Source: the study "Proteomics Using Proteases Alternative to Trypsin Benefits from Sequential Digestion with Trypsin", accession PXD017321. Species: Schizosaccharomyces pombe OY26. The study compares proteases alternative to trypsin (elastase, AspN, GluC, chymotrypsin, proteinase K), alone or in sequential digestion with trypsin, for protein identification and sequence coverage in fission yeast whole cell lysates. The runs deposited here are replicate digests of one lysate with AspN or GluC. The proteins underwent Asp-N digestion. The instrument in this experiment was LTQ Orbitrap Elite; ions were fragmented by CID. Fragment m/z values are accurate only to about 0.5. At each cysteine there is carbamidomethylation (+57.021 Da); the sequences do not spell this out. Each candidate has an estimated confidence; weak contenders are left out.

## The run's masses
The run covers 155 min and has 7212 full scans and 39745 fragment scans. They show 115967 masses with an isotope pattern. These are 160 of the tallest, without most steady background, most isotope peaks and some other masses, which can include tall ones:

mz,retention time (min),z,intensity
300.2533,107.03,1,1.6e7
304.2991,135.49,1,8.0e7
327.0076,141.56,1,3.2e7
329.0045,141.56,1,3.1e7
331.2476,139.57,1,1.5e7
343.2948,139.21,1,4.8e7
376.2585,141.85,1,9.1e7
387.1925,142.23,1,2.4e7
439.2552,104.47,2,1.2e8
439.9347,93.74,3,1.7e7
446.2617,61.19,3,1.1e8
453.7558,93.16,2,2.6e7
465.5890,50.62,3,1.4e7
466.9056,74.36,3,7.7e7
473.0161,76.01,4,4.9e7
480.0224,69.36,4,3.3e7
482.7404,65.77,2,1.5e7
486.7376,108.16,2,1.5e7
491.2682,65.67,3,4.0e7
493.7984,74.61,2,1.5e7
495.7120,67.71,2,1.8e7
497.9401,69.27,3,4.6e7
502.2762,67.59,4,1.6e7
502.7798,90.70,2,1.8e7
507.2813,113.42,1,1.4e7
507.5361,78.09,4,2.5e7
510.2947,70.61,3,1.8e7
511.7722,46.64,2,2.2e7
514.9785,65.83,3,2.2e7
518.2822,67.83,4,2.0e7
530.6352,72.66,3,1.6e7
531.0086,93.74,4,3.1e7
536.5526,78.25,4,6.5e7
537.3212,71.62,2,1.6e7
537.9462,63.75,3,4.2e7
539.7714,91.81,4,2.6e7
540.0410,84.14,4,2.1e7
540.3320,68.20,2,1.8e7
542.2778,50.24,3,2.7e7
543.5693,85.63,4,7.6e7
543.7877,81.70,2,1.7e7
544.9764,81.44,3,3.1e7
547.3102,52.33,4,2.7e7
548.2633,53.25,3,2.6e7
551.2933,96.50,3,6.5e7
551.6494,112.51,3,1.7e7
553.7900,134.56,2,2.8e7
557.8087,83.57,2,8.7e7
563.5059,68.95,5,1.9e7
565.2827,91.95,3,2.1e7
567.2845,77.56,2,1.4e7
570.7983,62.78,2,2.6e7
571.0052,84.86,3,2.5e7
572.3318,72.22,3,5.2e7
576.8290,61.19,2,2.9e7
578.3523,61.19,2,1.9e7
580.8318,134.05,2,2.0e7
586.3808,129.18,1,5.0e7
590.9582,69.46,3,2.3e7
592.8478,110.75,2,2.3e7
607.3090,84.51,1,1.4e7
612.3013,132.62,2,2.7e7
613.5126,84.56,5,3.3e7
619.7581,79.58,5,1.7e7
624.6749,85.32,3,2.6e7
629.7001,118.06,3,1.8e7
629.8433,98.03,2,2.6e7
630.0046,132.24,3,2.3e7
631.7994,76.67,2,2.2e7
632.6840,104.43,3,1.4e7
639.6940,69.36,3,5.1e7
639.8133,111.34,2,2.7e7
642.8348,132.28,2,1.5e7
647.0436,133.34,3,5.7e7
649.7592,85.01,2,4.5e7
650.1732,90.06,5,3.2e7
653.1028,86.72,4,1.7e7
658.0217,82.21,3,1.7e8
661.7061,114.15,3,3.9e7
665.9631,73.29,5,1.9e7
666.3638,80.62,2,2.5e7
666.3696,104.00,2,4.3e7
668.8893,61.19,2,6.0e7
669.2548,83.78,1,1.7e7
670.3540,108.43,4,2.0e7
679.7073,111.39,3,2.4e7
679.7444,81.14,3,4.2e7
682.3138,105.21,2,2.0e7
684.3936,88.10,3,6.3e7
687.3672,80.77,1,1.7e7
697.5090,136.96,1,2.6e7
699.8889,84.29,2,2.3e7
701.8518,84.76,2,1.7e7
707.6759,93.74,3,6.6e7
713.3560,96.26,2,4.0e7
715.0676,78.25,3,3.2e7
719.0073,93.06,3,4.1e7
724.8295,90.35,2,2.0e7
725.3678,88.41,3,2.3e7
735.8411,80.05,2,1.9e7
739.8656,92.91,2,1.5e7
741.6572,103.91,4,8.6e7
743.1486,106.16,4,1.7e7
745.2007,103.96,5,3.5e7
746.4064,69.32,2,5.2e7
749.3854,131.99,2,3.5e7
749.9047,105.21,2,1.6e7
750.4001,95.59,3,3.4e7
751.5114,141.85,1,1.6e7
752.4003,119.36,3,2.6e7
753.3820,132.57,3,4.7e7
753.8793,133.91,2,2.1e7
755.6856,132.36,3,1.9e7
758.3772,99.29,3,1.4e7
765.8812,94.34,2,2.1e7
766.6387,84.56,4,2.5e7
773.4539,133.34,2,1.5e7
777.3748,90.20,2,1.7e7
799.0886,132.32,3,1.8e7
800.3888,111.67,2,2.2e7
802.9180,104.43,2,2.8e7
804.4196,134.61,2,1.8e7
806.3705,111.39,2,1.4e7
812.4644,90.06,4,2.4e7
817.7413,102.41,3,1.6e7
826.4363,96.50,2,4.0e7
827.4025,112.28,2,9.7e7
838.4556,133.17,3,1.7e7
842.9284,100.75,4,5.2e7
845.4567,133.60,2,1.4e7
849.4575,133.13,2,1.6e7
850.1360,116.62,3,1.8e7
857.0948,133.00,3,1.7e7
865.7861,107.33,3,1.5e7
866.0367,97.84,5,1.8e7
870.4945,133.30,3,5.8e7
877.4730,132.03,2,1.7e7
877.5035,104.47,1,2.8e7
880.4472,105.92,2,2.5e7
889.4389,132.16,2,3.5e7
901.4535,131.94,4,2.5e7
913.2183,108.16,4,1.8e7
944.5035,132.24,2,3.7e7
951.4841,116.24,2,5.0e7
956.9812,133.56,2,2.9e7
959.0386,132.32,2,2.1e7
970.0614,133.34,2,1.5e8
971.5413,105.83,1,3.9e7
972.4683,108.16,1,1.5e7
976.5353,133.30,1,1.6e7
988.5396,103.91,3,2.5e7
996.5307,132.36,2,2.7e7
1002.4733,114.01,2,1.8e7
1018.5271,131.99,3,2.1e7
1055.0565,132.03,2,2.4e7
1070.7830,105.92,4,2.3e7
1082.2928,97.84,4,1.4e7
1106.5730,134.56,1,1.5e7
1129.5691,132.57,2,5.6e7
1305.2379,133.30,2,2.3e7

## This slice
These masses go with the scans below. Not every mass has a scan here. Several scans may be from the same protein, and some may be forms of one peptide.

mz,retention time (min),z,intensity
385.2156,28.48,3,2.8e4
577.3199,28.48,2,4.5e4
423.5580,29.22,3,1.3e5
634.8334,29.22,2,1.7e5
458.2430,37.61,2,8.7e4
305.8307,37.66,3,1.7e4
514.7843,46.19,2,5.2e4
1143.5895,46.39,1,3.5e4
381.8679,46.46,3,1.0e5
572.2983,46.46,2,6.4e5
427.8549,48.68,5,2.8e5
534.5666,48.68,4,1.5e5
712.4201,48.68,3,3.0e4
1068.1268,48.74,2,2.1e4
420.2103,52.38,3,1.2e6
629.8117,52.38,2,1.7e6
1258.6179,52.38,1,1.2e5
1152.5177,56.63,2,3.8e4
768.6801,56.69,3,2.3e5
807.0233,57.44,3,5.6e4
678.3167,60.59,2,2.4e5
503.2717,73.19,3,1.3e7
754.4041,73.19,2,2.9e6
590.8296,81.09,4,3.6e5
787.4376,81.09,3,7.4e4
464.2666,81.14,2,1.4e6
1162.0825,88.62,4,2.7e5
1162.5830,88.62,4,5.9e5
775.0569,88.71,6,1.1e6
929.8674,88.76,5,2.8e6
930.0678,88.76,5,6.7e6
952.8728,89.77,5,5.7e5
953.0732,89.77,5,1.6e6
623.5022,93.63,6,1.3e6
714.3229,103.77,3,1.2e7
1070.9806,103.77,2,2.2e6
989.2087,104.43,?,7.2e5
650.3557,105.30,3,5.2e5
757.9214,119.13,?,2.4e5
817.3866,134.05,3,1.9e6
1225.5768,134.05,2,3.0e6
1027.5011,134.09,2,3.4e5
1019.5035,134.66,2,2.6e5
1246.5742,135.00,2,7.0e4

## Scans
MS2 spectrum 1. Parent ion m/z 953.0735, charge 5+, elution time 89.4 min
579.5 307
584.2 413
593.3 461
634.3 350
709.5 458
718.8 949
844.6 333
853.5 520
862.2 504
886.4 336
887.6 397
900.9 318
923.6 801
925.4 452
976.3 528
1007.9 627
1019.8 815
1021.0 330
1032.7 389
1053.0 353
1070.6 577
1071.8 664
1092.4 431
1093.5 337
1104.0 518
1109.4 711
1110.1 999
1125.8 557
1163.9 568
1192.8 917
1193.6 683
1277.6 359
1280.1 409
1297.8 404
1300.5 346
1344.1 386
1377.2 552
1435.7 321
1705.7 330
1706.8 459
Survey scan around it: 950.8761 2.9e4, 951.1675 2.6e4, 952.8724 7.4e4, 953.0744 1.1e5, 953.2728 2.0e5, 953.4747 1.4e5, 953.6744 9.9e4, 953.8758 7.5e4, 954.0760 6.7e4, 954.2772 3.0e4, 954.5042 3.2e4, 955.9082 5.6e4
Top hit: DTVKKHSEFISYPIQLVVTREVEKEVPEEEETEEVKNEED selected as M+1
Est. probability: 90%
Identified fragments:
634.3  y5
862.2  y7 +EV
1092.4  y9 +TE
1705.7  y14
1109.4  y28^3
1163.9  y29^3 +Y
1192.8  y30^3 +S
925.4  b8
593.3  b10^2 +FI
1435.7  b12 +SY
887.6  b15^2 +PIQ
1300.5  b33^3
1093.5  y9+i

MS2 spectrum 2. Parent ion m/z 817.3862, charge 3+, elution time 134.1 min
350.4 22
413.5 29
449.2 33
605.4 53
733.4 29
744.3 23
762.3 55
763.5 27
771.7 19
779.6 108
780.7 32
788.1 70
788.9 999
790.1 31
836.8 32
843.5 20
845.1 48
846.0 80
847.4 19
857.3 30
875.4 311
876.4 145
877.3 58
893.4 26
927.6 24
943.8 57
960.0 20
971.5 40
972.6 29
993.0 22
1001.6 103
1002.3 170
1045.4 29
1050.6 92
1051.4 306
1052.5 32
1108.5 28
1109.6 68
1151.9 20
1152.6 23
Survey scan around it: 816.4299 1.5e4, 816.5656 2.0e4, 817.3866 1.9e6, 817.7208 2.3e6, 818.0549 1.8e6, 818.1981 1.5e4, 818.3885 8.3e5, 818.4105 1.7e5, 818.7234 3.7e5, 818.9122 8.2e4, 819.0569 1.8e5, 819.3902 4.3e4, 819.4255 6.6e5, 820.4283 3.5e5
Top hit: DDCEELIPEWLGFIKGVVDSE
Est. probability: 99%
Identified fragments:
449.2  y4
605.4  y6 +GV
733.4  y7 +K
1050.6  y10 +GFI
845.1  y15^2
762.3  b6
875.4  b7 +I
1001.6  b17^2
1051.4  b18^2 +V
1108.5  b19^2 +D
779.6  y14-18^2
744.3  b6-18
857.3  b7-18
876.4  b7+i

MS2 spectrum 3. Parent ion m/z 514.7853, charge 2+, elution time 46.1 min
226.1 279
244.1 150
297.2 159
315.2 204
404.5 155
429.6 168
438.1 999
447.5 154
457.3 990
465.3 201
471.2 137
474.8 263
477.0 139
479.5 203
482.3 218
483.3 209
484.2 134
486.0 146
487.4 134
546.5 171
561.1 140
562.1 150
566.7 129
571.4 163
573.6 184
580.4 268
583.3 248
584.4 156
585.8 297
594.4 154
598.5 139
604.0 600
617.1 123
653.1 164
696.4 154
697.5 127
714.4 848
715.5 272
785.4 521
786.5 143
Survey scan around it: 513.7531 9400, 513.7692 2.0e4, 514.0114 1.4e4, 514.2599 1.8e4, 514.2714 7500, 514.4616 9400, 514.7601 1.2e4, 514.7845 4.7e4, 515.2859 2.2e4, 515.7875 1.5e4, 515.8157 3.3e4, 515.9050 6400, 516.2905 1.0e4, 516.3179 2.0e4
Top hit: DKAPKIEEV
Est. probability: 99%
Identified fragments:
714.4  y6
785.4  y7 +A
457.3  y8^2 +K
244.1  b2 +DK
315.2  b3 +A
696.4  y6-18
226.1  b2-18
297.2  b3-18
715.5  y6+i
786.5  y7+i

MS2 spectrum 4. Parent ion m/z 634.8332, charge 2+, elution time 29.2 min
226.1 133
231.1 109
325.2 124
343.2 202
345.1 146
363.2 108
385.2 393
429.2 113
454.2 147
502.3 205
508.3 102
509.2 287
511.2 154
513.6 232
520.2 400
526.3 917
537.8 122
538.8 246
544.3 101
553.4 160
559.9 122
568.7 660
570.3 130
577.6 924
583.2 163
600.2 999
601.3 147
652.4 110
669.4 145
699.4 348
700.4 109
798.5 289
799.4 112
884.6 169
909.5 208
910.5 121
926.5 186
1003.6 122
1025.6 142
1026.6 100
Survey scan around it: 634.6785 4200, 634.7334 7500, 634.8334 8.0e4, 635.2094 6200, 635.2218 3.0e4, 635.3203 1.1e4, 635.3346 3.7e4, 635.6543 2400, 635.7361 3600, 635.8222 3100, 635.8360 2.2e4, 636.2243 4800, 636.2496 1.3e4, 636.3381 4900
Top hit: DKVQVVSKHND
Est. probability: 99%
Identified fragments:
385.2  y3 +HND
600.2  y5 +SK
699.4  y6 +V
798.5  y7 +V
926.5  y8 +Q
1025.6  y9 +V
513.6  y9^2
577.6  y10^2 +K
343.2  b3 +DKV
570.3  b5 +QV
669.4  b6 +V
884.6  b8 +SK
231.1  y2-17
909.5  y8-17
226.1  b2-18
325.2  b3-18
454.2  b4-17
652.4  b6-17
1003.6  b9-18
601.3  y5+i
700.4  y6+i
799.4  y7+i
910.5  y8-17+i
1026.6  y9+i

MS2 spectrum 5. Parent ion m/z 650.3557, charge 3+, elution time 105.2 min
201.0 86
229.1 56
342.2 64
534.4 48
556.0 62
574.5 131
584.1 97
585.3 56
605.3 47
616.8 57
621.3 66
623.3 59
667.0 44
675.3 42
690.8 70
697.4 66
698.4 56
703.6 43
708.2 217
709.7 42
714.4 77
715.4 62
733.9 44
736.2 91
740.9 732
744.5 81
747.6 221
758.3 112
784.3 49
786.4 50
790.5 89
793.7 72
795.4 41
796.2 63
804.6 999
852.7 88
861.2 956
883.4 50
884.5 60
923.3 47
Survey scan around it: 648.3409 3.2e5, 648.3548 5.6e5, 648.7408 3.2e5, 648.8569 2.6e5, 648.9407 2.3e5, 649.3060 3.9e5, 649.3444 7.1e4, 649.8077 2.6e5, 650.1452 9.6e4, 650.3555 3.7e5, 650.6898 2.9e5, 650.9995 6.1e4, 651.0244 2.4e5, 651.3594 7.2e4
Top hit: DLINNLGVIAKSGTKQFM
Est. probability: 90%
Identified fragments:
556.0  y10^2
605.3  y11^2 +V
747.6  y14^2 +NLG
804.6  y15^2 +N
861.2  y16^2 +I
574.5  y16^3
229.1  b2 +DL
342.2  b3 +I
201.0  a2

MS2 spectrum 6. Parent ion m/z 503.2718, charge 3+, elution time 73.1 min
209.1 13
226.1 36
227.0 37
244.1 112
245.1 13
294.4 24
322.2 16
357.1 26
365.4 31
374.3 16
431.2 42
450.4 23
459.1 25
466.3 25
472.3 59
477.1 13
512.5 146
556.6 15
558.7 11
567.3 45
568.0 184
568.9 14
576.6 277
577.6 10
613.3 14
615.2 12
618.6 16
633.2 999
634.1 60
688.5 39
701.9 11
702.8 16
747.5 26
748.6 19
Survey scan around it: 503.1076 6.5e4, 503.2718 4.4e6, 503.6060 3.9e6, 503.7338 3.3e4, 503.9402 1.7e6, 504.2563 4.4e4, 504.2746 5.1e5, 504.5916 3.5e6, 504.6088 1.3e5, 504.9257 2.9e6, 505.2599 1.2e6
Top hit: DQLQYLEEKTIK
Est. probability: 99%
Identified fragments:
747.5  y6
512.5  y8^2 +YL
576.6  y9^2 +Q
633.2  y10^2 +L
244.1  b2 +DQ
357.1  b3 +L
472.3  y4-17
365.4  y6-18^2
567.3  y9-18^2
226.1  b2-18
227.0  b2-17

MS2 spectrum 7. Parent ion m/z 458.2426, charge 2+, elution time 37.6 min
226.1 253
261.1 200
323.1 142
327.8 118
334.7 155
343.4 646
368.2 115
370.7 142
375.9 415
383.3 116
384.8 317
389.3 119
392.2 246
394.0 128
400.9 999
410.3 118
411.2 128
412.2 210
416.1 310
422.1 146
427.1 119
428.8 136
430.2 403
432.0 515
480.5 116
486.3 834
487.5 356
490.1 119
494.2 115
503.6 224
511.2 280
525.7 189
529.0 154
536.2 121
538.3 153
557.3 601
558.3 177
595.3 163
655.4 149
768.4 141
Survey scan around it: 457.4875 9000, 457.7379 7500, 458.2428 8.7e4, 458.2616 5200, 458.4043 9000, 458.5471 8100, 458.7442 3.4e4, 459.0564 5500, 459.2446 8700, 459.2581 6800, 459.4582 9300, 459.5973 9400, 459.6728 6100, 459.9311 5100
Top hit: DDKAPKIE
Est. probability: 99%
Identified fragments:
261.1  y2 +IE
389.3  y3 +K
486.3  y4 +P
557.3  y5 +A
343.4  y6^2 +K
400.9  y7^2 +D
430.2  b4
655.4  b6 +PK
768.4  b7 +I
384.8  b7^2
412.2  b4-18
487.5  y4+i
558.3  y5+i

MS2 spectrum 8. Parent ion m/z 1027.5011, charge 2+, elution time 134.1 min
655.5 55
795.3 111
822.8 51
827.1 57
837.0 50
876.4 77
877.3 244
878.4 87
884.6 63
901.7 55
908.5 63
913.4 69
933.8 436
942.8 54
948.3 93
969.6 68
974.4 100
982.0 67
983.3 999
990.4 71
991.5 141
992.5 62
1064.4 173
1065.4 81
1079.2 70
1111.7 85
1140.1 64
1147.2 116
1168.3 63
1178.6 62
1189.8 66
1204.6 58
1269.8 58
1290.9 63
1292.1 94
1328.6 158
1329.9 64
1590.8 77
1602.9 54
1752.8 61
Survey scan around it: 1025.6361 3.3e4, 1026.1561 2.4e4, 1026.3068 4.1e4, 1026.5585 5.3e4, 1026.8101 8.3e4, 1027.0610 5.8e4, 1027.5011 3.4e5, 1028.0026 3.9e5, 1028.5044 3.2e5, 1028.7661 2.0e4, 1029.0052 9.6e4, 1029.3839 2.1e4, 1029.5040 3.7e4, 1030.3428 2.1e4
Top hit: DISM(+15.99)IGQFGVGFYSAYLVA
Est. probability: 60%
Identified fragments:
933.8  y8
990.4  y9 +G
908.5  b8
1064.4  b10 +GV
1752.8  b16
948.3  b9-17
1065.4  b10+i

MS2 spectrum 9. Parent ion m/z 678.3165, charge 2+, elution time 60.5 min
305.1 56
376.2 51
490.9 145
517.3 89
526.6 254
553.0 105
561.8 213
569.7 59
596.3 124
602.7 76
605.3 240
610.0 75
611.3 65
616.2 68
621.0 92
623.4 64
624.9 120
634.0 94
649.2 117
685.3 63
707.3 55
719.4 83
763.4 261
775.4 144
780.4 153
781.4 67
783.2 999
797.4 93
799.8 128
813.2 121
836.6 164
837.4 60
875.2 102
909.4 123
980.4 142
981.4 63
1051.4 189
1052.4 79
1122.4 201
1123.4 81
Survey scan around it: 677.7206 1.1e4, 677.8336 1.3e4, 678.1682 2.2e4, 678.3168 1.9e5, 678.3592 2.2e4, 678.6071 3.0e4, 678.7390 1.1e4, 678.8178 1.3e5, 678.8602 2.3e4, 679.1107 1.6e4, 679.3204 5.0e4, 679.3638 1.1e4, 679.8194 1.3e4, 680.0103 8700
Top hit: SGTKQFMEAAASGA
Est. probability: 99%
Identified fragments:
305.1  y4
376.2  y5 +A
707.3  y8 +MEA
649.2  b6
780.4  b7 +M
909.4  b8 +E
980.4  b9 +A
490.9  b9^2
1051.4  b10 +A
1122.4  b11 +A
561.8  b11^2
605.3  b12^2 +S
634.0  b13^2 +G
781.4  b7+i
981.4  b9+i
1052.4  b10+i
1123.4  b11+i

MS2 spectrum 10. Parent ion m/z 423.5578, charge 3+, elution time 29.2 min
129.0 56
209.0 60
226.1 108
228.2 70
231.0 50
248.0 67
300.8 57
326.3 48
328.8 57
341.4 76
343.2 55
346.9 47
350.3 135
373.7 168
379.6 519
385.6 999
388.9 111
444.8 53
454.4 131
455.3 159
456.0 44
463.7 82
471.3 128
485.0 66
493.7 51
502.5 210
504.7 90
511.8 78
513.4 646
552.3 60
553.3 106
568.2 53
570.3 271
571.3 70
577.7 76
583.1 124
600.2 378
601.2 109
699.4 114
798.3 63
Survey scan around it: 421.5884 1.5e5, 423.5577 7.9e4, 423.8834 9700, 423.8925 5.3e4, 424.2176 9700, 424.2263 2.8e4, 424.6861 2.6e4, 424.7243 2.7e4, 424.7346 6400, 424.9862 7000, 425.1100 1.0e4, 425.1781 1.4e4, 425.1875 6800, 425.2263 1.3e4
The same neutral mass as scan 4, at another charge and at about the same time. The peaks in common include that scan's b3, b5, y5, y6 and y7.
Top hit: DKVQVVSKHND
Est. probability: 99%
Identified fragments:
248.0  y2 +ND
600.2  y5 +SKH
300.8  y5^2
699.4  y6 +V
350.3  y6^2
798.3  y7 +V
463.7  y8^2 +Q
385.6  y10^3 +KV
343.2  b3 +DKV
471.3  b4 +Q
570.3  b5 +V
379.6  b10^3
231.0  y2-17
226.1  b2-18
552.3  b5-18
553.3  b5-17
502.5  b9-18^2
504.7  y9-17^2 or y9-18^2
513.4  y9^2 or y4
571.3  b5+i
601.2  y5+i

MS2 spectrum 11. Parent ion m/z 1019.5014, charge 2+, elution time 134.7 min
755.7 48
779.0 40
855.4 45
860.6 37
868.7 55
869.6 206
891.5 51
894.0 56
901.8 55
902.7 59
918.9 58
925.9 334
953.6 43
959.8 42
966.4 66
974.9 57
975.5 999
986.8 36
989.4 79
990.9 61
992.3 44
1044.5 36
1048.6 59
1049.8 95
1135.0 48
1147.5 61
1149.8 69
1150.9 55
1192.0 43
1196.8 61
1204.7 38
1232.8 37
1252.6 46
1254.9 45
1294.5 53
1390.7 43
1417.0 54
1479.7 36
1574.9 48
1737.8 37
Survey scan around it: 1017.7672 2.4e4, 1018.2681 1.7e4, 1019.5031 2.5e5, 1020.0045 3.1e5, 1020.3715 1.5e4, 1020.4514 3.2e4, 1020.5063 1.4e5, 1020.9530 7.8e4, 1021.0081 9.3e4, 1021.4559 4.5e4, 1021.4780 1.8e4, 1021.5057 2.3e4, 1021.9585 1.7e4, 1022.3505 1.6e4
Top hit: DISMIGQFGVGFYSAYLVA
Est. probability: 60%
Identified fragments:
1048.6  b10
1252.6  b12 +GF
1574.9  y15-17

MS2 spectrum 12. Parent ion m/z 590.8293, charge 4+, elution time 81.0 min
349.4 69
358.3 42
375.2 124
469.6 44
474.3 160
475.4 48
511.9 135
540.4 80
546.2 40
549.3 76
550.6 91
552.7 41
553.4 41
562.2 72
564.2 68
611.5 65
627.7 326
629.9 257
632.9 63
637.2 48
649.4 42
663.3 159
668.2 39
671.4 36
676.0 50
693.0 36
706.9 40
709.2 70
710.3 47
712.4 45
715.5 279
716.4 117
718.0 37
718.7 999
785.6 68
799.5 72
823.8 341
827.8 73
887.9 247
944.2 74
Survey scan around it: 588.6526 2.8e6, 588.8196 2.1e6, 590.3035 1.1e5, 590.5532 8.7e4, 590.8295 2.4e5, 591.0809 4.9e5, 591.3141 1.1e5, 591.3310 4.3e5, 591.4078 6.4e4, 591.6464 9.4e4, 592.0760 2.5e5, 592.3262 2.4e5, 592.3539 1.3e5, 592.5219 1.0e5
Top hit: DTVKKHSEFISYPIQLVVTR
Est. probability: 90%
Identified fragments:
375.2  y3 +VTR
474.3  y4 +V
715.5  y6 +QL
511.9  b13^3
823.8  b14^2 +I
887.9  b15^2 +Q
944.2  b16^2 +L
629.9  b16^3
627.7  b11-18^2
718.7  y12^2 or b12^2
475.4  y4+i
716.4  y6+i

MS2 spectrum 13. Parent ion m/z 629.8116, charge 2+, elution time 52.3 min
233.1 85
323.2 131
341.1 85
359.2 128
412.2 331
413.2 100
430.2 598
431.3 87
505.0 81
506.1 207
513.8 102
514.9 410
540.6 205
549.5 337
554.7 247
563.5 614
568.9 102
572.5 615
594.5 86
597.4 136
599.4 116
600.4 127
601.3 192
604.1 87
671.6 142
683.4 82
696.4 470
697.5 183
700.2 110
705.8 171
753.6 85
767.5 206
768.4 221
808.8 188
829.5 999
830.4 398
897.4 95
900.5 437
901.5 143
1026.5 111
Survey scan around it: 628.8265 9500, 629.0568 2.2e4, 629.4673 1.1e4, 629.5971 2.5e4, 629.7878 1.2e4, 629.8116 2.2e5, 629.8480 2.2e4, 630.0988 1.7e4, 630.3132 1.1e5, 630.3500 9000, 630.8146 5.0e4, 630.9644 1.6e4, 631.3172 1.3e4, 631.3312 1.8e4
Against scan 7, this peptide measures about 343.14 Da heavier. Shared peaks include scan 7's b4 and b7. Shifted by that mass, divided by the ion's charge: that scan's y4 to 829.5 (y7 here), y5 to 900.5 (y8 here), y6^2 to 514.9 (y9^2 here), y7^2 to 572.5 (y10^2 here).
Top hit: DDKAPKIEEVD
Est. probability: 99%
Identified fragments:
233.1  y2 +VD
829.5  y7
900.5  y8 +A
514.9  y9^2 +K
572.5  y10^2 +D
359.2  b3 +DDK
430.2  b4 +A
768.4  b7 +PKI
897.4  b8 +E
1026.5  b9 +E
513.8  b9^2
341.1  b3-18
412.2  b4-18
563.5  b10^2 or y10-18^2
431.3  b4+i
830.4  y7+i
901.5  y8+i

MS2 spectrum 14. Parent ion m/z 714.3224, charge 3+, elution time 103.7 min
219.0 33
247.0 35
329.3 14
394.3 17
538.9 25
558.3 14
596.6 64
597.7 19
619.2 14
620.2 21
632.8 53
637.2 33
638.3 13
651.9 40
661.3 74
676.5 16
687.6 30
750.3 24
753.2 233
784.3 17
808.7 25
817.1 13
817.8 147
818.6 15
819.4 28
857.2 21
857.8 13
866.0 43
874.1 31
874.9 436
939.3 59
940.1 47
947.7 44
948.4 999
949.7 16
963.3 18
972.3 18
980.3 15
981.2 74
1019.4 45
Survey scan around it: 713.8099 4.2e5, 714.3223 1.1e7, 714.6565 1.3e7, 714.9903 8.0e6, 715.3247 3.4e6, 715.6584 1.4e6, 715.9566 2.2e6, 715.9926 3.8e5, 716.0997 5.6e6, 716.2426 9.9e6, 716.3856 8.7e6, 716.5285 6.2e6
Top hit: DMFNEIAEDKENFKTFY
Est. probability: 99%
Identified fragments:
558.3  y4
819.4  y6 +NF
948.4  y7 +E
538.9  y8^2 +K
753.2  y12^2
817.8  y13^2 +E
874.9  y14^2 +N
247.0  b2 +DM
637.2  b5 +FNE
750.3  b6 +I
651.9  y10-18^2
620.2  b5-17
219.0  a2
638.3  b5+i

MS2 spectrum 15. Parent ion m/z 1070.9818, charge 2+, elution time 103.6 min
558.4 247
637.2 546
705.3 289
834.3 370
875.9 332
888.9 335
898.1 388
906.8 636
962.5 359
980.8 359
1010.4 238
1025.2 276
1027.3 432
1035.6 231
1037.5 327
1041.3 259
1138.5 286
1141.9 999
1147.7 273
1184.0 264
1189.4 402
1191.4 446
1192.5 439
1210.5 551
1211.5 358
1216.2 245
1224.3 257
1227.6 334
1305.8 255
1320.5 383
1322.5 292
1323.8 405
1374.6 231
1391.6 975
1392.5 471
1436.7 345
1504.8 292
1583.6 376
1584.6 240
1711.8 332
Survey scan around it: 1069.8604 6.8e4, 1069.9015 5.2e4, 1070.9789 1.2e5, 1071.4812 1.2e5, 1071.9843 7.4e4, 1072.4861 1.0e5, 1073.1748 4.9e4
Top hit: DMFNEIAEDKENFKTFY
Est. probability: 99%
Identified fragments:
558.4  y4
705.3  y5 +F
1191.4  y9
1320.5  y10 +E
1391.6  y11 +A
1504.8  y12 +I
637.2  b5
1322.5  b11
1436.7  b12 +N
1583.6  b13 +F
1711.8  b14 +K
906.8  b15^2 +T
1374.6  y11-17
1392.5  y11+i
1584.6  b13+i

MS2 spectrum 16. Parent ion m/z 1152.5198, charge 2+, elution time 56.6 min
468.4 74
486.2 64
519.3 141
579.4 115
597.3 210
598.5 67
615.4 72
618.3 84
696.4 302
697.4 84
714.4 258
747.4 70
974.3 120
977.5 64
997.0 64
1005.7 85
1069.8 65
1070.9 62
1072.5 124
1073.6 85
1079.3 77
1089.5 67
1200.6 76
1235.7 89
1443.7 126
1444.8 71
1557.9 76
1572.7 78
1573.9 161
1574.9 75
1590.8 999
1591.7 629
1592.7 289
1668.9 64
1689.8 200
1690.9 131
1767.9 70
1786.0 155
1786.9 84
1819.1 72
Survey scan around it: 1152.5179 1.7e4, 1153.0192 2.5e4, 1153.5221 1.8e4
Top hit: EVEKEVPEEEETEEVKNEE
Est. probability: 99%
Identified fragments:
519.3  y4
618.3  y5 +V
747.4  y6 +E
977.5  y8 +TE
1235.7  y10 +EE
1590.8  y13 +PEE
1689.8  y14 +V
974.3  y16^2 +KE
486.2  b4
615.4  b5 +E
714.4  b6 +V
1069.8  b9 +PEE
1557.9  b13
1786.0  b15 +EV
1089.5  y9-17
1572.7  y13-18
468.4  b4-18
597.3  b5-18
696.4  b6-18
1668.9  b14-18
1767.9  b15-18
1005.7  b17-18^2
1591.7  y13+i
1690.9  y14+i
1786.9  b15+i

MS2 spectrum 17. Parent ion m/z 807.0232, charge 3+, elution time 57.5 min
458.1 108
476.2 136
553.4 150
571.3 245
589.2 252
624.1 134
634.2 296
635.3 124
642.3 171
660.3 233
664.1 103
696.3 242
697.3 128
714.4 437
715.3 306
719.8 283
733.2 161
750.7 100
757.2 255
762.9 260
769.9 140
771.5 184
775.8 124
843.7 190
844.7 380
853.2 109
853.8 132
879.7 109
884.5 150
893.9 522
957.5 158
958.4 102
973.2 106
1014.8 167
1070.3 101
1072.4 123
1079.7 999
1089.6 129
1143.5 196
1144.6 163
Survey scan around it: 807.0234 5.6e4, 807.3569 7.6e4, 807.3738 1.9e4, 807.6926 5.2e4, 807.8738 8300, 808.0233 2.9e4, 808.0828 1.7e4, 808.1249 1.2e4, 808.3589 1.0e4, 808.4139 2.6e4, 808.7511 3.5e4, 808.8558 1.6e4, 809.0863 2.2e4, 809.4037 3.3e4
Against scan 16, this peptide measures about 115.02 Da heavier. Shared peaks include scan 16's b6. Moved by the same mass: that scan's y4 to 634.2 (y5 here), y5 to 733.2 (y6 here).
Top hit: EVEKEVPEEEETEEVKNEED
Est. probability: 90%
Identified fragments:
634.2  y5
733.2  y6 +V
853.8  y14^2
714.4  b6
664.1  b11^2
843.7  b14^2 +TEE
893.9  b15^2 +V
957.5  b16^2 +K
1014.8  b17^2 +N
719.8  b18^3 +E
1143.5  b19^2 +E
762.9  b19^3
696.3  b6-18
884.5  b15-18^2
635.3  y5+i
697.3  b6-18+i

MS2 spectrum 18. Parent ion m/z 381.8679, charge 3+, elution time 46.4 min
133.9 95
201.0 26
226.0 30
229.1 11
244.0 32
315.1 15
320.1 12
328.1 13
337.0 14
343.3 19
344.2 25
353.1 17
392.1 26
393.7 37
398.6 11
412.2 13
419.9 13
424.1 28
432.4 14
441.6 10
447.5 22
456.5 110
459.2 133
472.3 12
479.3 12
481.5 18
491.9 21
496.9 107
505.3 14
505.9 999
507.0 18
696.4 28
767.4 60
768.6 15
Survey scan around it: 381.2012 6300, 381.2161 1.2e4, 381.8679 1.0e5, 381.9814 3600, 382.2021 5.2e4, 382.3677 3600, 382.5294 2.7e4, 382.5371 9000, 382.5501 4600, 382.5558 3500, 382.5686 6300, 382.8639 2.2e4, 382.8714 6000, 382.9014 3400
Top hit: DKAPKIEEVD
Est. probability: 99%
Identified fragments:
133.9  y1 +D
244.0  b2 +DK
392.1  b7^2
456.5  b8^2 +E
505.9  b9^2 +V
344.2  y3-18
226.0  b2-18
496.9  b9-18^2

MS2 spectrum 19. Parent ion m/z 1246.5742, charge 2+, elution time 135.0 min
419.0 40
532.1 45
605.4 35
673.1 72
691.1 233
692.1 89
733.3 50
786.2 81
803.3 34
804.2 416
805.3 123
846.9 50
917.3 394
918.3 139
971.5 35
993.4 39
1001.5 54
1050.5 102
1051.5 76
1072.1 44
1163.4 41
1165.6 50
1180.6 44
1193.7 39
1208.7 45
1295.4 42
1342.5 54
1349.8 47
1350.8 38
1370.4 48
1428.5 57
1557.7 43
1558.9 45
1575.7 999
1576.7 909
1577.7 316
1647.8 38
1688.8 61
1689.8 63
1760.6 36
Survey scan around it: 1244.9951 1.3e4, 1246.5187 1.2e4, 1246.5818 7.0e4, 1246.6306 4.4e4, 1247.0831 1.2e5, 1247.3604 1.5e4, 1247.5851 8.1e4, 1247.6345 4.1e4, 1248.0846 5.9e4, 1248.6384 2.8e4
Against scan 2, this peptide measures about 42.00 Da heavier. Shared peaks include that scan's y6, y7 and y10. Shifted by that mass, divided by the ion's charge: that scan's b6 to 804.2, b7 to 917.3, b18^2 to 1072.1.
Top hit: (+42.01)-DDCEELIPEWLGFIKGVVDSE
Est. probability: 80%
Identified fragments:
605.4  y6
733.3  y7 +K
993.4  y9 +FI
1050.5  y10 +G
1349.8  y12 +WL
1575.7  y14 +PE
1688.8  y15 +I
691.1  b5
804.2  b6 +L
917.3  b7 +I
1072.1  b18^2
1557.7  y14-18
673.1  b5-18
786.2  b6-18
692.1  b5+i
805.3  b6+i
918.3  b7+i
1051.5  y10+i
1350.8  y12+i
1576.7  y14+i
1689.8  y15+i

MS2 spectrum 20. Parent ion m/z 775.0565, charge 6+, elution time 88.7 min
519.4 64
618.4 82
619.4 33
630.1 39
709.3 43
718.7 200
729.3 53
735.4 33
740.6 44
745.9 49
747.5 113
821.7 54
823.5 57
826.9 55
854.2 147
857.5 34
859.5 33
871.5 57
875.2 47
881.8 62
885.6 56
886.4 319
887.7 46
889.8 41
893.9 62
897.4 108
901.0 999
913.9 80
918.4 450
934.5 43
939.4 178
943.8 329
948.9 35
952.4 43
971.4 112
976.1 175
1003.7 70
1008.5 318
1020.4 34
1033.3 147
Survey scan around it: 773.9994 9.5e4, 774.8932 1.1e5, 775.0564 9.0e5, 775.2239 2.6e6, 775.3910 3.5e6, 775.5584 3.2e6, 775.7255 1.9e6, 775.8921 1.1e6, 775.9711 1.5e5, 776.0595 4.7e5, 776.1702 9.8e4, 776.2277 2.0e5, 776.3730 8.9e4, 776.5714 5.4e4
Top hit: DTVKKHSEFISYPIQLVVTREVEKEVPEEEETEEVKNEE
Est. probability: 90%
Identified fragments:
519.4  y4
618.4  y5 +V
709.3  b6
718.7  b12^2
747.5  y6 or y12^2
619.4  y5+i

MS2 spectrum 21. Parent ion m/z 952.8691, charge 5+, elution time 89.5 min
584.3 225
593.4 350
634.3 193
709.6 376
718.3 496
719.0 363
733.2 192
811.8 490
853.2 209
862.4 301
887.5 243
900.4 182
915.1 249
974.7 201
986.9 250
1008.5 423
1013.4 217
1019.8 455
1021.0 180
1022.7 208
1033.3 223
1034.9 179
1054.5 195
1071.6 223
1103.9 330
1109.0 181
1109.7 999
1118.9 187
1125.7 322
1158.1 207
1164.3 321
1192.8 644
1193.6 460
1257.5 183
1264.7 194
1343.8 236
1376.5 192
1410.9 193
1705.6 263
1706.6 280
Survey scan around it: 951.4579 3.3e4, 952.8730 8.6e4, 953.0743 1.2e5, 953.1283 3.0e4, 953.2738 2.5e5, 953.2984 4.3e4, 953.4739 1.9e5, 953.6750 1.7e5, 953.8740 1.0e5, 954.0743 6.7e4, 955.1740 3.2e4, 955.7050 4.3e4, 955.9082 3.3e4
Compared with scan 20, this peptide measures about 115.01 Da heavier. The peaks in common include scan 20's b6 and b12^2. Moved by the same mass: scan 20's y4 to 634.3 (y5 here), y5 to 733.2 (y6 here).
Top hit: DTVKKHSEFISYPIQLVVTREVEKEVPEEEETEEVKNEED
Est. probability: 90%
Identified fragments:
634.3  y5
733.2  y6 +V
862.4  y7 +E
1705.6  y14
1109.7  y28^3
1192.8  y30^3 +SY
709.6  b6
593.4  b10^2
718.3  b12^2 +SY
887.5  b15^2 +PIQ
1257.5  b32^3
1343.8  b34^3 +EE
1376.5  b35^3 +V
1054.5  b9-18
853.2  y21-18^3 or y14^2
1706.6  y14+i

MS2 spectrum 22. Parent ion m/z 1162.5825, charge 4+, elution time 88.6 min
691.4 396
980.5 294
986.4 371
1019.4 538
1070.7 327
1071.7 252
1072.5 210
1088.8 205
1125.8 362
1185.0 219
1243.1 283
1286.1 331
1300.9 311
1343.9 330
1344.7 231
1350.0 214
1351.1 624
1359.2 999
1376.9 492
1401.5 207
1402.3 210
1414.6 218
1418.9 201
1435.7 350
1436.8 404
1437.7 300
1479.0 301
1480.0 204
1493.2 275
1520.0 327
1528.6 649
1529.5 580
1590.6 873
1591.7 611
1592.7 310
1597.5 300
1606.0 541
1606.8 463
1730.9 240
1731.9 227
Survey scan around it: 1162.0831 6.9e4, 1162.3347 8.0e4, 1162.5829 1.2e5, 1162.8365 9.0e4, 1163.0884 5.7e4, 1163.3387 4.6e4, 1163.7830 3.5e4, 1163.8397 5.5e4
Top hit: DTVKKHSEFISYPIQLVVTREVEKEVPEEEETEEVKNEE selected as M+2
Est. probability: 90%
Identified fragments:
1590.6  y13
1436.8  y24^2
1606.0  y27^2 +PIQ
1730.9  y29^2 +SY
1401.5  y35^3
1435.7  b12
1286.1  b22^2
1350.0  b23^2 +E
1414.6  b24^2 +K
1479.0  b25^2 +E
986.4  b25^3
1528.6  b26^2 +V
1019.4  b26^3
691.4  b6-18
1591.7  y13+i

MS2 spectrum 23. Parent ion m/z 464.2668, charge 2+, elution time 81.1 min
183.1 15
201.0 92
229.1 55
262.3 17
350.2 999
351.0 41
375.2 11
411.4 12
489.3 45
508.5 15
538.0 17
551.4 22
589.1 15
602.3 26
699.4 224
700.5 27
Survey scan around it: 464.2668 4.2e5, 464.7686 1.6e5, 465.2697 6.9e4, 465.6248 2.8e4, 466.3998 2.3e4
Top hit: DLPLNLSR
Est. probability: 99%
Identified fragments:
375.2  y3 +LSR
489.3  y4 +N
602.3  y5 +L
699.4  y6 +P
350.2  y6^2
229.1  b2 +DL
201.0  a2
700.5  y6+i

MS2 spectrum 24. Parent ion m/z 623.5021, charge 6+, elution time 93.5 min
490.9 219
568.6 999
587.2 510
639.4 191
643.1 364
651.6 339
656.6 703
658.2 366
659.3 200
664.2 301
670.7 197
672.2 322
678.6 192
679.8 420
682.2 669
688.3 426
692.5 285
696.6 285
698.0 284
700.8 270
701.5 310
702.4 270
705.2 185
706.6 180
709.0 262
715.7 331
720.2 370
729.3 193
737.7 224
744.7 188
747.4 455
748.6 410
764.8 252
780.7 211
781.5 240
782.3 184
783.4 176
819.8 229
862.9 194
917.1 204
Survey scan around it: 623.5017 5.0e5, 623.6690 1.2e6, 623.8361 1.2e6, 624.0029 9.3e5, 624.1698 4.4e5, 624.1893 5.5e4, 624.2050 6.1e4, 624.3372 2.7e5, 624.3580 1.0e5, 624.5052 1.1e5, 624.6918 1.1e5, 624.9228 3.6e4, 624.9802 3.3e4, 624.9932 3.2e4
Top hit: DTDGPRLLRGTEIRLFMKEDQLQYLEEKTIK
Est. probability: 60%
Identified fragments:
747.4  y6
656.6  b12^2
658.2  b17^3

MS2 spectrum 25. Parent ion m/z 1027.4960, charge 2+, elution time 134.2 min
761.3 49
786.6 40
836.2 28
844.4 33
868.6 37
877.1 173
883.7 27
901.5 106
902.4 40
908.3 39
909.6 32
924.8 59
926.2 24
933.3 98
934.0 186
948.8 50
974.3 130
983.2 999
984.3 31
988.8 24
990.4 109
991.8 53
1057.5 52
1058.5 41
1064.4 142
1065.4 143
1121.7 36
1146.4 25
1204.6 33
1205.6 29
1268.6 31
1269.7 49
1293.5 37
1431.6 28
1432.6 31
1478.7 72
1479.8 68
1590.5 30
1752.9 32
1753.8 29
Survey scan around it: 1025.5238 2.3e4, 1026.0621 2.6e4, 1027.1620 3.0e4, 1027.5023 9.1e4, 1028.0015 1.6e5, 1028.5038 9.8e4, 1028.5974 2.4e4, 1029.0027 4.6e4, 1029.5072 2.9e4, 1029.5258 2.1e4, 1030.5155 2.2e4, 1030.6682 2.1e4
Top hit: DISM(+15.99)IGQFGVGFYSAYLVA
Est. probability: 90%
Identified fragments:
933.3  y8
990.4  y9 +G
1146.4  y11 +GV
1293.5  y12 +F
1478.7  y14 +GQ
761.3  b7
908.3  b8 +F
1064.4  b10 +GV
1268.6  b12 +GF
1431.6  b13 +Y
1432.6  b13+i
1479.8  y14+i

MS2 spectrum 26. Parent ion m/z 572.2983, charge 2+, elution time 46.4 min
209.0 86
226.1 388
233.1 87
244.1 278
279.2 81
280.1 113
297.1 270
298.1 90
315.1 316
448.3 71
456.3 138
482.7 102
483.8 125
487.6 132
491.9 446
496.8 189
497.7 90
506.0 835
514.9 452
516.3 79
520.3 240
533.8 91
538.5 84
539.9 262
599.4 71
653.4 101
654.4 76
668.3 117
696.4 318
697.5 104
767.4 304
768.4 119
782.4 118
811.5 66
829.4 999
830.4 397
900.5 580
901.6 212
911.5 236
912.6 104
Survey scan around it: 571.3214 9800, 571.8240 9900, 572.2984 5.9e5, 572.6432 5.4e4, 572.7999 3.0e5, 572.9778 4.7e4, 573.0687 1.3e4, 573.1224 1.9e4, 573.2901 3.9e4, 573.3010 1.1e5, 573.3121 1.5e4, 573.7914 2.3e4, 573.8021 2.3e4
Compared with scan 3, the neutral mass is about 115.03 Da heavier. Shared peaks include that scan's b2 and b3. Shifted by that mass, divided by the ion's charge: that scan's y6 to 829.4 (y7 here), y7 to 900.5 (y8 here), y8^2 to 514.9 (y9^2 here).
Top hit: DKAPKIEEVD
Est. probability: 99%
Identified fragments:
233.1  y2 +VD
829.4  y7
900.5  y8 +A
514.9  y9^2 +K
244.1  b2 +DK
315.1  b3 +A
653.4  b6 +PKI
782.4  b7 +E
911.5  b8 +E
456.3  b8^2
811.5  y7-18
226.1  b2-18
297.1  b3-18
506.0  b9^2 or y9-18^2
830.4  y7+i
901.6  y8+i
912.6  b8+i

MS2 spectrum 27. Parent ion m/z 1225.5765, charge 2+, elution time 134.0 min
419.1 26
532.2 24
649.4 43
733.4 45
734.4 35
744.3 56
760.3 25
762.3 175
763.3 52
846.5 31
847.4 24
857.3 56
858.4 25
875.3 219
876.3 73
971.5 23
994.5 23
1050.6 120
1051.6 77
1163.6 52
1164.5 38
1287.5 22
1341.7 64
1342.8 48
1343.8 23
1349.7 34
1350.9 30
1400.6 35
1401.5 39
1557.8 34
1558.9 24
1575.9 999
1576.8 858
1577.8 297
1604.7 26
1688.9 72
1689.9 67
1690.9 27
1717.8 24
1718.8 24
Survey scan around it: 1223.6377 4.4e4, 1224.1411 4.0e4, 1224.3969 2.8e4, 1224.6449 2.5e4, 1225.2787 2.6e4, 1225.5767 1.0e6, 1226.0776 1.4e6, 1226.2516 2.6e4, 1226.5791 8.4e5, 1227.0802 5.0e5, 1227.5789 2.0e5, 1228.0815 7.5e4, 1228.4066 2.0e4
The same neutral mass as scan 2, in a different charge state and at about the same time. The peaks in common include scan 2's b6, b7, y7 and y10.
Top hit: DDCEELIPEWLGFIKGVVDSE
Est. probability: 90%
Identified fragments:
733.4  y7
846.5  y8 +I
1050.6  y10 +GF
1163.6  y11 +L
1349.7  y12 +W
1575.9  y14 +PE
1688.9  y15 +I
649.4  b5
762.3  b6 +L
875.3  b7 +I
1287.5  b10 +PEW
1400.6  b11 +L
1604.7  b13 +GF
1717.8  b14 +I
1557.8  y14-18
744.3  b6-18
857.3  b7-18
763.3  b6+i
876.3  b7+i
1051.6  y10+i
1164.5  y11+i
1350.9  y12+i
1558.9  y14-18+i
1576.8  y14+i
1689.9  y15+i
1718.8  b14+i

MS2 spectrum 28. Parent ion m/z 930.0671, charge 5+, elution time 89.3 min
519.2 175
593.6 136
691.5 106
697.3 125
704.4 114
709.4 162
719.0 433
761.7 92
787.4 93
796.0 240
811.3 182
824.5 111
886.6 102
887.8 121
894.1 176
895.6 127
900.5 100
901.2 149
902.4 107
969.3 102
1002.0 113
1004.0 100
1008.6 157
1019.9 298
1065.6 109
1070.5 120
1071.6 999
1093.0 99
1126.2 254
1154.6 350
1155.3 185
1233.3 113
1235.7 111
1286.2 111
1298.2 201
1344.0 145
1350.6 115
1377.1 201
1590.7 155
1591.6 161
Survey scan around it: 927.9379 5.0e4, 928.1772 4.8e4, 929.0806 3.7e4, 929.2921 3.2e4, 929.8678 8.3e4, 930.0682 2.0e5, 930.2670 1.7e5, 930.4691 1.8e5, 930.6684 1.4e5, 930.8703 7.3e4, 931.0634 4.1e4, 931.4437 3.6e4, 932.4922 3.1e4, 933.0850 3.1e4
Top hit: DTVKKHSEFISYPIQLVVTREVEKEVPEEEETEEVKNEE selected as M+1
Est. probability: 35%
Identified fragments:
519.2  y4
1235.7  y10
1590.7  y13 +PEE
796.0  y13^2
1154.6  y29^3
709.4  b6
593.6  b10^2
824.5  b21^3
1350.6  b23^2 +VE
691.5  b6-18
887.8  b15^2 or y22^3
1591.6  y13+i

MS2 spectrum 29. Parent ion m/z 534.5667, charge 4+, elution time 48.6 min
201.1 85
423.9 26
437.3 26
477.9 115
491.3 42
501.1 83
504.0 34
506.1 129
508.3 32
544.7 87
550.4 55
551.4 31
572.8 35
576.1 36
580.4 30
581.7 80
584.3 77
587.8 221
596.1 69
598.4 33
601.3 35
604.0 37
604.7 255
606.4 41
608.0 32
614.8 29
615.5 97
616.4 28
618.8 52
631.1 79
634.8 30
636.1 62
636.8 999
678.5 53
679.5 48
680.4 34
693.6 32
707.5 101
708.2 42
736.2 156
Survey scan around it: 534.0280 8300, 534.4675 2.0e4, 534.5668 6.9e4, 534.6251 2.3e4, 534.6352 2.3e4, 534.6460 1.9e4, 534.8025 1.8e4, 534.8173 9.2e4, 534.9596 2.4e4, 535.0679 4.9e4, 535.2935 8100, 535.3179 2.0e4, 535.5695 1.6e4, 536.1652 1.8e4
Top hit: DLFEAKRKKNNIKLYVR
Est. probability: 99%
Identified fragments:
437.3  y3 +YVR
550.4  y4 +L
678.5  y5 +K
544.7  y13^3
587.8  y14^3 +E
636.8  y15^3 +F
201.1  a2

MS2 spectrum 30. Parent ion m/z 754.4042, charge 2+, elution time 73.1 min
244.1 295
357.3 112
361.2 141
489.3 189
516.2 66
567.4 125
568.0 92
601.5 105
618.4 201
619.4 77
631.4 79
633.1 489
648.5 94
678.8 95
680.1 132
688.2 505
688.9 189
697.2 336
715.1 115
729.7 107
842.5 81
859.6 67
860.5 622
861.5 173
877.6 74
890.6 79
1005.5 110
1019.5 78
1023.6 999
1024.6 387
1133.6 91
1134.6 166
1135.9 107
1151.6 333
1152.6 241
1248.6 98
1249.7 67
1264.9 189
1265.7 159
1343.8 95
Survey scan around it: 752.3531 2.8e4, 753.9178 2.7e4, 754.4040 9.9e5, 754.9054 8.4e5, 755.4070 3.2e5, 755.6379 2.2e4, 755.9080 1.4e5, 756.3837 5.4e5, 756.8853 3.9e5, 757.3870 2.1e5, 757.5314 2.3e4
Same neutral mass as scan 6, at another charge and at about the same time. Recurring here: scan 6's b2, b3 and y10^2.
Top hit: DQLQYLEEKTIK
Est. probability: 99%
Identified fragments:
361.2  y3 +TIK
489.3  y4 +K
618.4  y5 +E
860.5  y7 +LE
1023.6  y8 +Y
1151.6  y9 +Q
1264.9  y10 +L
633.1  y10^2
697.2  y11^2 +Q
244.1  b2 +DQ
357.3  b3 +L
648.5  b5 +QY
890.6  b7 +LE
1019.5  b8 +E
1248.6  b10 +KT
601.5  y5-17
842.5  y7-18
1005.5  y8-18
1133.6  y9-18
1134.6  y9-17
567.4  y9-18^2
631.4  b5-17
1343.8  b11-18
619.4  y5+i
861.5  y7+i
1024.6  y8+i
1152.6  y9+i
1249.7  b10+i

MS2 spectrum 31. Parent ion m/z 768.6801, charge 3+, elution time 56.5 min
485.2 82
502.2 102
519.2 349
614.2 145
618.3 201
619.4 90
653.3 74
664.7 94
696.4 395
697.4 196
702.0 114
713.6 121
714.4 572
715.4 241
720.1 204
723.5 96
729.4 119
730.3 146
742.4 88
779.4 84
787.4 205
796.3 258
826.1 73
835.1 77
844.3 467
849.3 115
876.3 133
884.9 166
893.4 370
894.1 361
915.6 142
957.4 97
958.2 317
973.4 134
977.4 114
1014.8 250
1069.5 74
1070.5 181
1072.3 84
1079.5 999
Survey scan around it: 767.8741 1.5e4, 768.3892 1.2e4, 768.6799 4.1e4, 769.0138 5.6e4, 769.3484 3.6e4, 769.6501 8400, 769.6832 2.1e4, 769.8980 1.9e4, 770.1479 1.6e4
The same neutral mass as scan 16, in a different charge state and at about the same time. Recurring here: that scan's b6, b9, y4 and y8.
Top hit: EVEKEVPEEEETEEVKNEE
Est. probability: 99%
Identified fragments:
519.2  y4
876.3  y7 +EEV
977.4  y8 +T
796.3  y13^2
714.4  b6
1069.5  b9 +PEE
664.7  b11^2 +EE
779.4  b13^2 +TE
844.3  b14^2 +E
893.4  b15^2 +V
957.4  b16^2 +K
1014.8  b17^2 +N
1079.5  b18^2 +E
502.2  y4-17
729.4  y6-18
730.3  y6-17
696.4  b6-18
835.1  b14-18^2
618.3  y5 or y10^2
715.4  b6+i

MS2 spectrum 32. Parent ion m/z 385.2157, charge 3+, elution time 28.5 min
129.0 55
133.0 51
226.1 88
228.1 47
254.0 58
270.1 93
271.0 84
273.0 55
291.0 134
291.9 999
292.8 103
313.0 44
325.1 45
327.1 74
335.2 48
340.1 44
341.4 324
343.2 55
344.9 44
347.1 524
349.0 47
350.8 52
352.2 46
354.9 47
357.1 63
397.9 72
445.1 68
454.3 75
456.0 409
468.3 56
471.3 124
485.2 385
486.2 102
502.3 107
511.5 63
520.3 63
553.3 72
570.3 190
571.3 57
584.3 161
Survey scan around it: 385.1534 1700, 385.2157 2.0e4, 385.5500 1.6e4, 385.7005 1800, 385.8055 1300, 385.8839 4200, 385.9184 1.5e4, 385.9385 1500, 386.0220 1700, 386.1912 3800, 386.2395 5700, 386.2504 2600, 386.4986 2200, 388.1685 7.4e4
Against scan 10, this peptide measures about 115.03 Da lighter. The peaks in common include that scan's b3, b4 and b5. Shifted by that mass, divided by the ion's charge: scan 10's b10^3 to 341.4 (b9^3 here), y2 to 133.0 (y1 here), y5 to 485.2 (y4 here), y6 to 584.3 (y5 here), y10^3 to 347.1 (y9^3 here).
Top hit: DKVQVVSKHN
Est. probability: 99%
Identified fragments:
133.0  y1 +N
270.1  y2 +H
485.2  y4 +SK
584.3  y5 +V
456.0  y8^2 +VQV
347.1  y9^3 +K
343.2  b3 +DKV
471.3  b4 +Q
570.3  b5 +V
335.2  b6^2 +V
341.4  b9^3 +SKH
468.3  y4-17
226.1  b2-18
325.1  b3-18
553.3  b5-17
502.3  b9-18^2
486.2  y4+i
571.3  b5+i

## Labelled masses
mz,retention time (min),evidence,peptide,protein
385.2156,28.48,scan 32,DKVQVVSKHN,swo1
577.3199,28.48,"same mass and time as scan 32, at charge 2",DKVQVVSKHN,swo1
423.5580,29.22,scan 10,DKVQVVSKHND,swo1
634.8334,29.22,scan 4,DKVQVVSKHND,swo1
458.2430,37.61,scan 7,DDKAPKIE,swo1
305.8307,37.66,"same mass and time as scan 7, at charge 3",DDKAPKIE,swo1
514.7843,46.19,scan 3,DKAPKIEEV,swo1
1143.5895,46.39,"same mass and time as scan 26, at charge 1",DKAPKIEEVD,swo1
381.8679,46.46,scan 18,DKAPKIEEVD,swo1
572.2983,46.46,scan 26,DKAPKIEEVD,swo1
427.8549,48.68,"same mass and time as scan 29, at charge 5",DLFEAKRKKNNIKLYVR,swo1
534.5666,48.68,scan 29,DLFEAKRKKNNIKLYVR,swo1
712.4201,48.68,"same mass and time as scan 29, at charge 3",DLFEAKRKKNNIKLYVR,swo1
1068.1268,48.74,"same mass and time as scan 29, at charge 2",DLFEAKRKKNNIKLYVR,swo1
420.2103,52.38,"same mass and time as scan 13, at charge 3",DDKAPKIEEVD,swo1
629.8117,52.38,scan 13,DDKAPKIEEVD,swo1
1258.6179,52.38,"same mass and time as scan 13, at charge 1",DDKAPKIEEVD,swo1
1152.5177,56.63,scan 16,EVEKEVPEEEETEEVKNEE,swo1
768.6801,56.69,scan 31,EVEKEVPEEEETEEVKNEE,swo1
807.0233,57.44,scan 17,EVEKEVPEEEETEEVKNEED,swo1
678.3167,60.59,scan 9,SGTKQFMEAAASGA,swo1
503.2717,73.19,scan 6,DQLQYLEEKTIK,swo1
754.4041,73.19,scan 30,DQLQYLEEKTIK,swo1
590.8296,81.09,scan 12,DTVKKHSEFISYPIQLVVTR,swo1
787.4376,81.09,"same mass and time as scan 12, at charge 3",DTVKKHSEFISYPIQLVVTR,swo1
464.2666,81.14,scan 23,DLPLNLSR,swo1
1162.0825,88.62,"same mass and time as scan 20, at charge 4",DTVKKHSEFISYPIQLVVTREVEKEVPEEEETEEVKNEE,swo1
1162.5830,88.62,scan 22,DTVKKHSEFISYPIQLVVTREVEKEVPEEEETEEVKNEE selected as M+2,swo1
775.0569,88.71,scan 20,DTVKKHSEFISYPIQLVVTREVEKEVPEEEETEEVKNEE,swo1
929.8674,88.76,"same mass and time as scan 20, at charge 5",DTVKKHSEFISYPIQLVVTREVEKEVPEEEETEEVKNEE,swo1
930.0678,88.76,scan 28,DTVKKHSEFISYPIQLVVTREVEKEVPEEEETEEVKNEE selected as M+1 (only a guess),"swo1, if the peptide is right"
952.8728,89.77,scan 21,DTVKKHSEFISYPIQLVVTREVEKEVPEEEETEEVKNEED,swo1
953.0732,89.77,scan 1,DTVKKHSEFISYPIQLVVTREVEKEVPEEEETEEVKNEED selected as M+1,swo1
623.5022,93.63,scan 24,DTDGPRLLRGTEIRLFMKEDQLQYLEEKTIK (uncertain),"swo1, if the peptide is right"
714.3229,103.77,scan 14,DMFNEIAEDKENFKTFY,swo1
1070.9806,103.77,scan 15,DMFNEIAEDKENFKTFY,swo1
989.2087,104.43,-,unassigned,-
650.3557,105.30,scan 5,DLINNLGVIAKSGTKQFM,swo1
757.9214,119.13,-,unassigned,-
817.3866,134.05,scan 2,DDCEELIPEWLGFIKGVVDSE,swo1
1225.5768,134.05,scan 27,DDCEELIPEWLGFIKGVVDSE,swo1
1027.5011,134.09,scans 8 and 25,DISM(+15.99)IGQFGVGFYSAYLVA,swo1
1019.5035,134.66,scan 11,DISMIGQFGVGFYSAYLVA (uncertain),"swo1, if the peptide is right"
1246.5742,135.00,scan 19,(+42.01)-DDCEELIPEWLGFIKGVVDSE (uncertain),"swo1, if the peptide is right"

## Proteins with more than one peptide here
- Scans 1, 2, 3, 4, 5, 6, 7, 9, 10, 12, 13, 14, 15, 16, 17, 18, 20, 21, 22, 23, 25, 26, 27, 29, 30, 31 and 32: 19 peptides of Heat shock protein 90 homolog (swo1, P41887). These scans cover residues 89-143, 181-242, 325-341, 347-375 and 397-413 of its 704 residues. Scans 8, 11, 19, 24 and 28 may belong here too.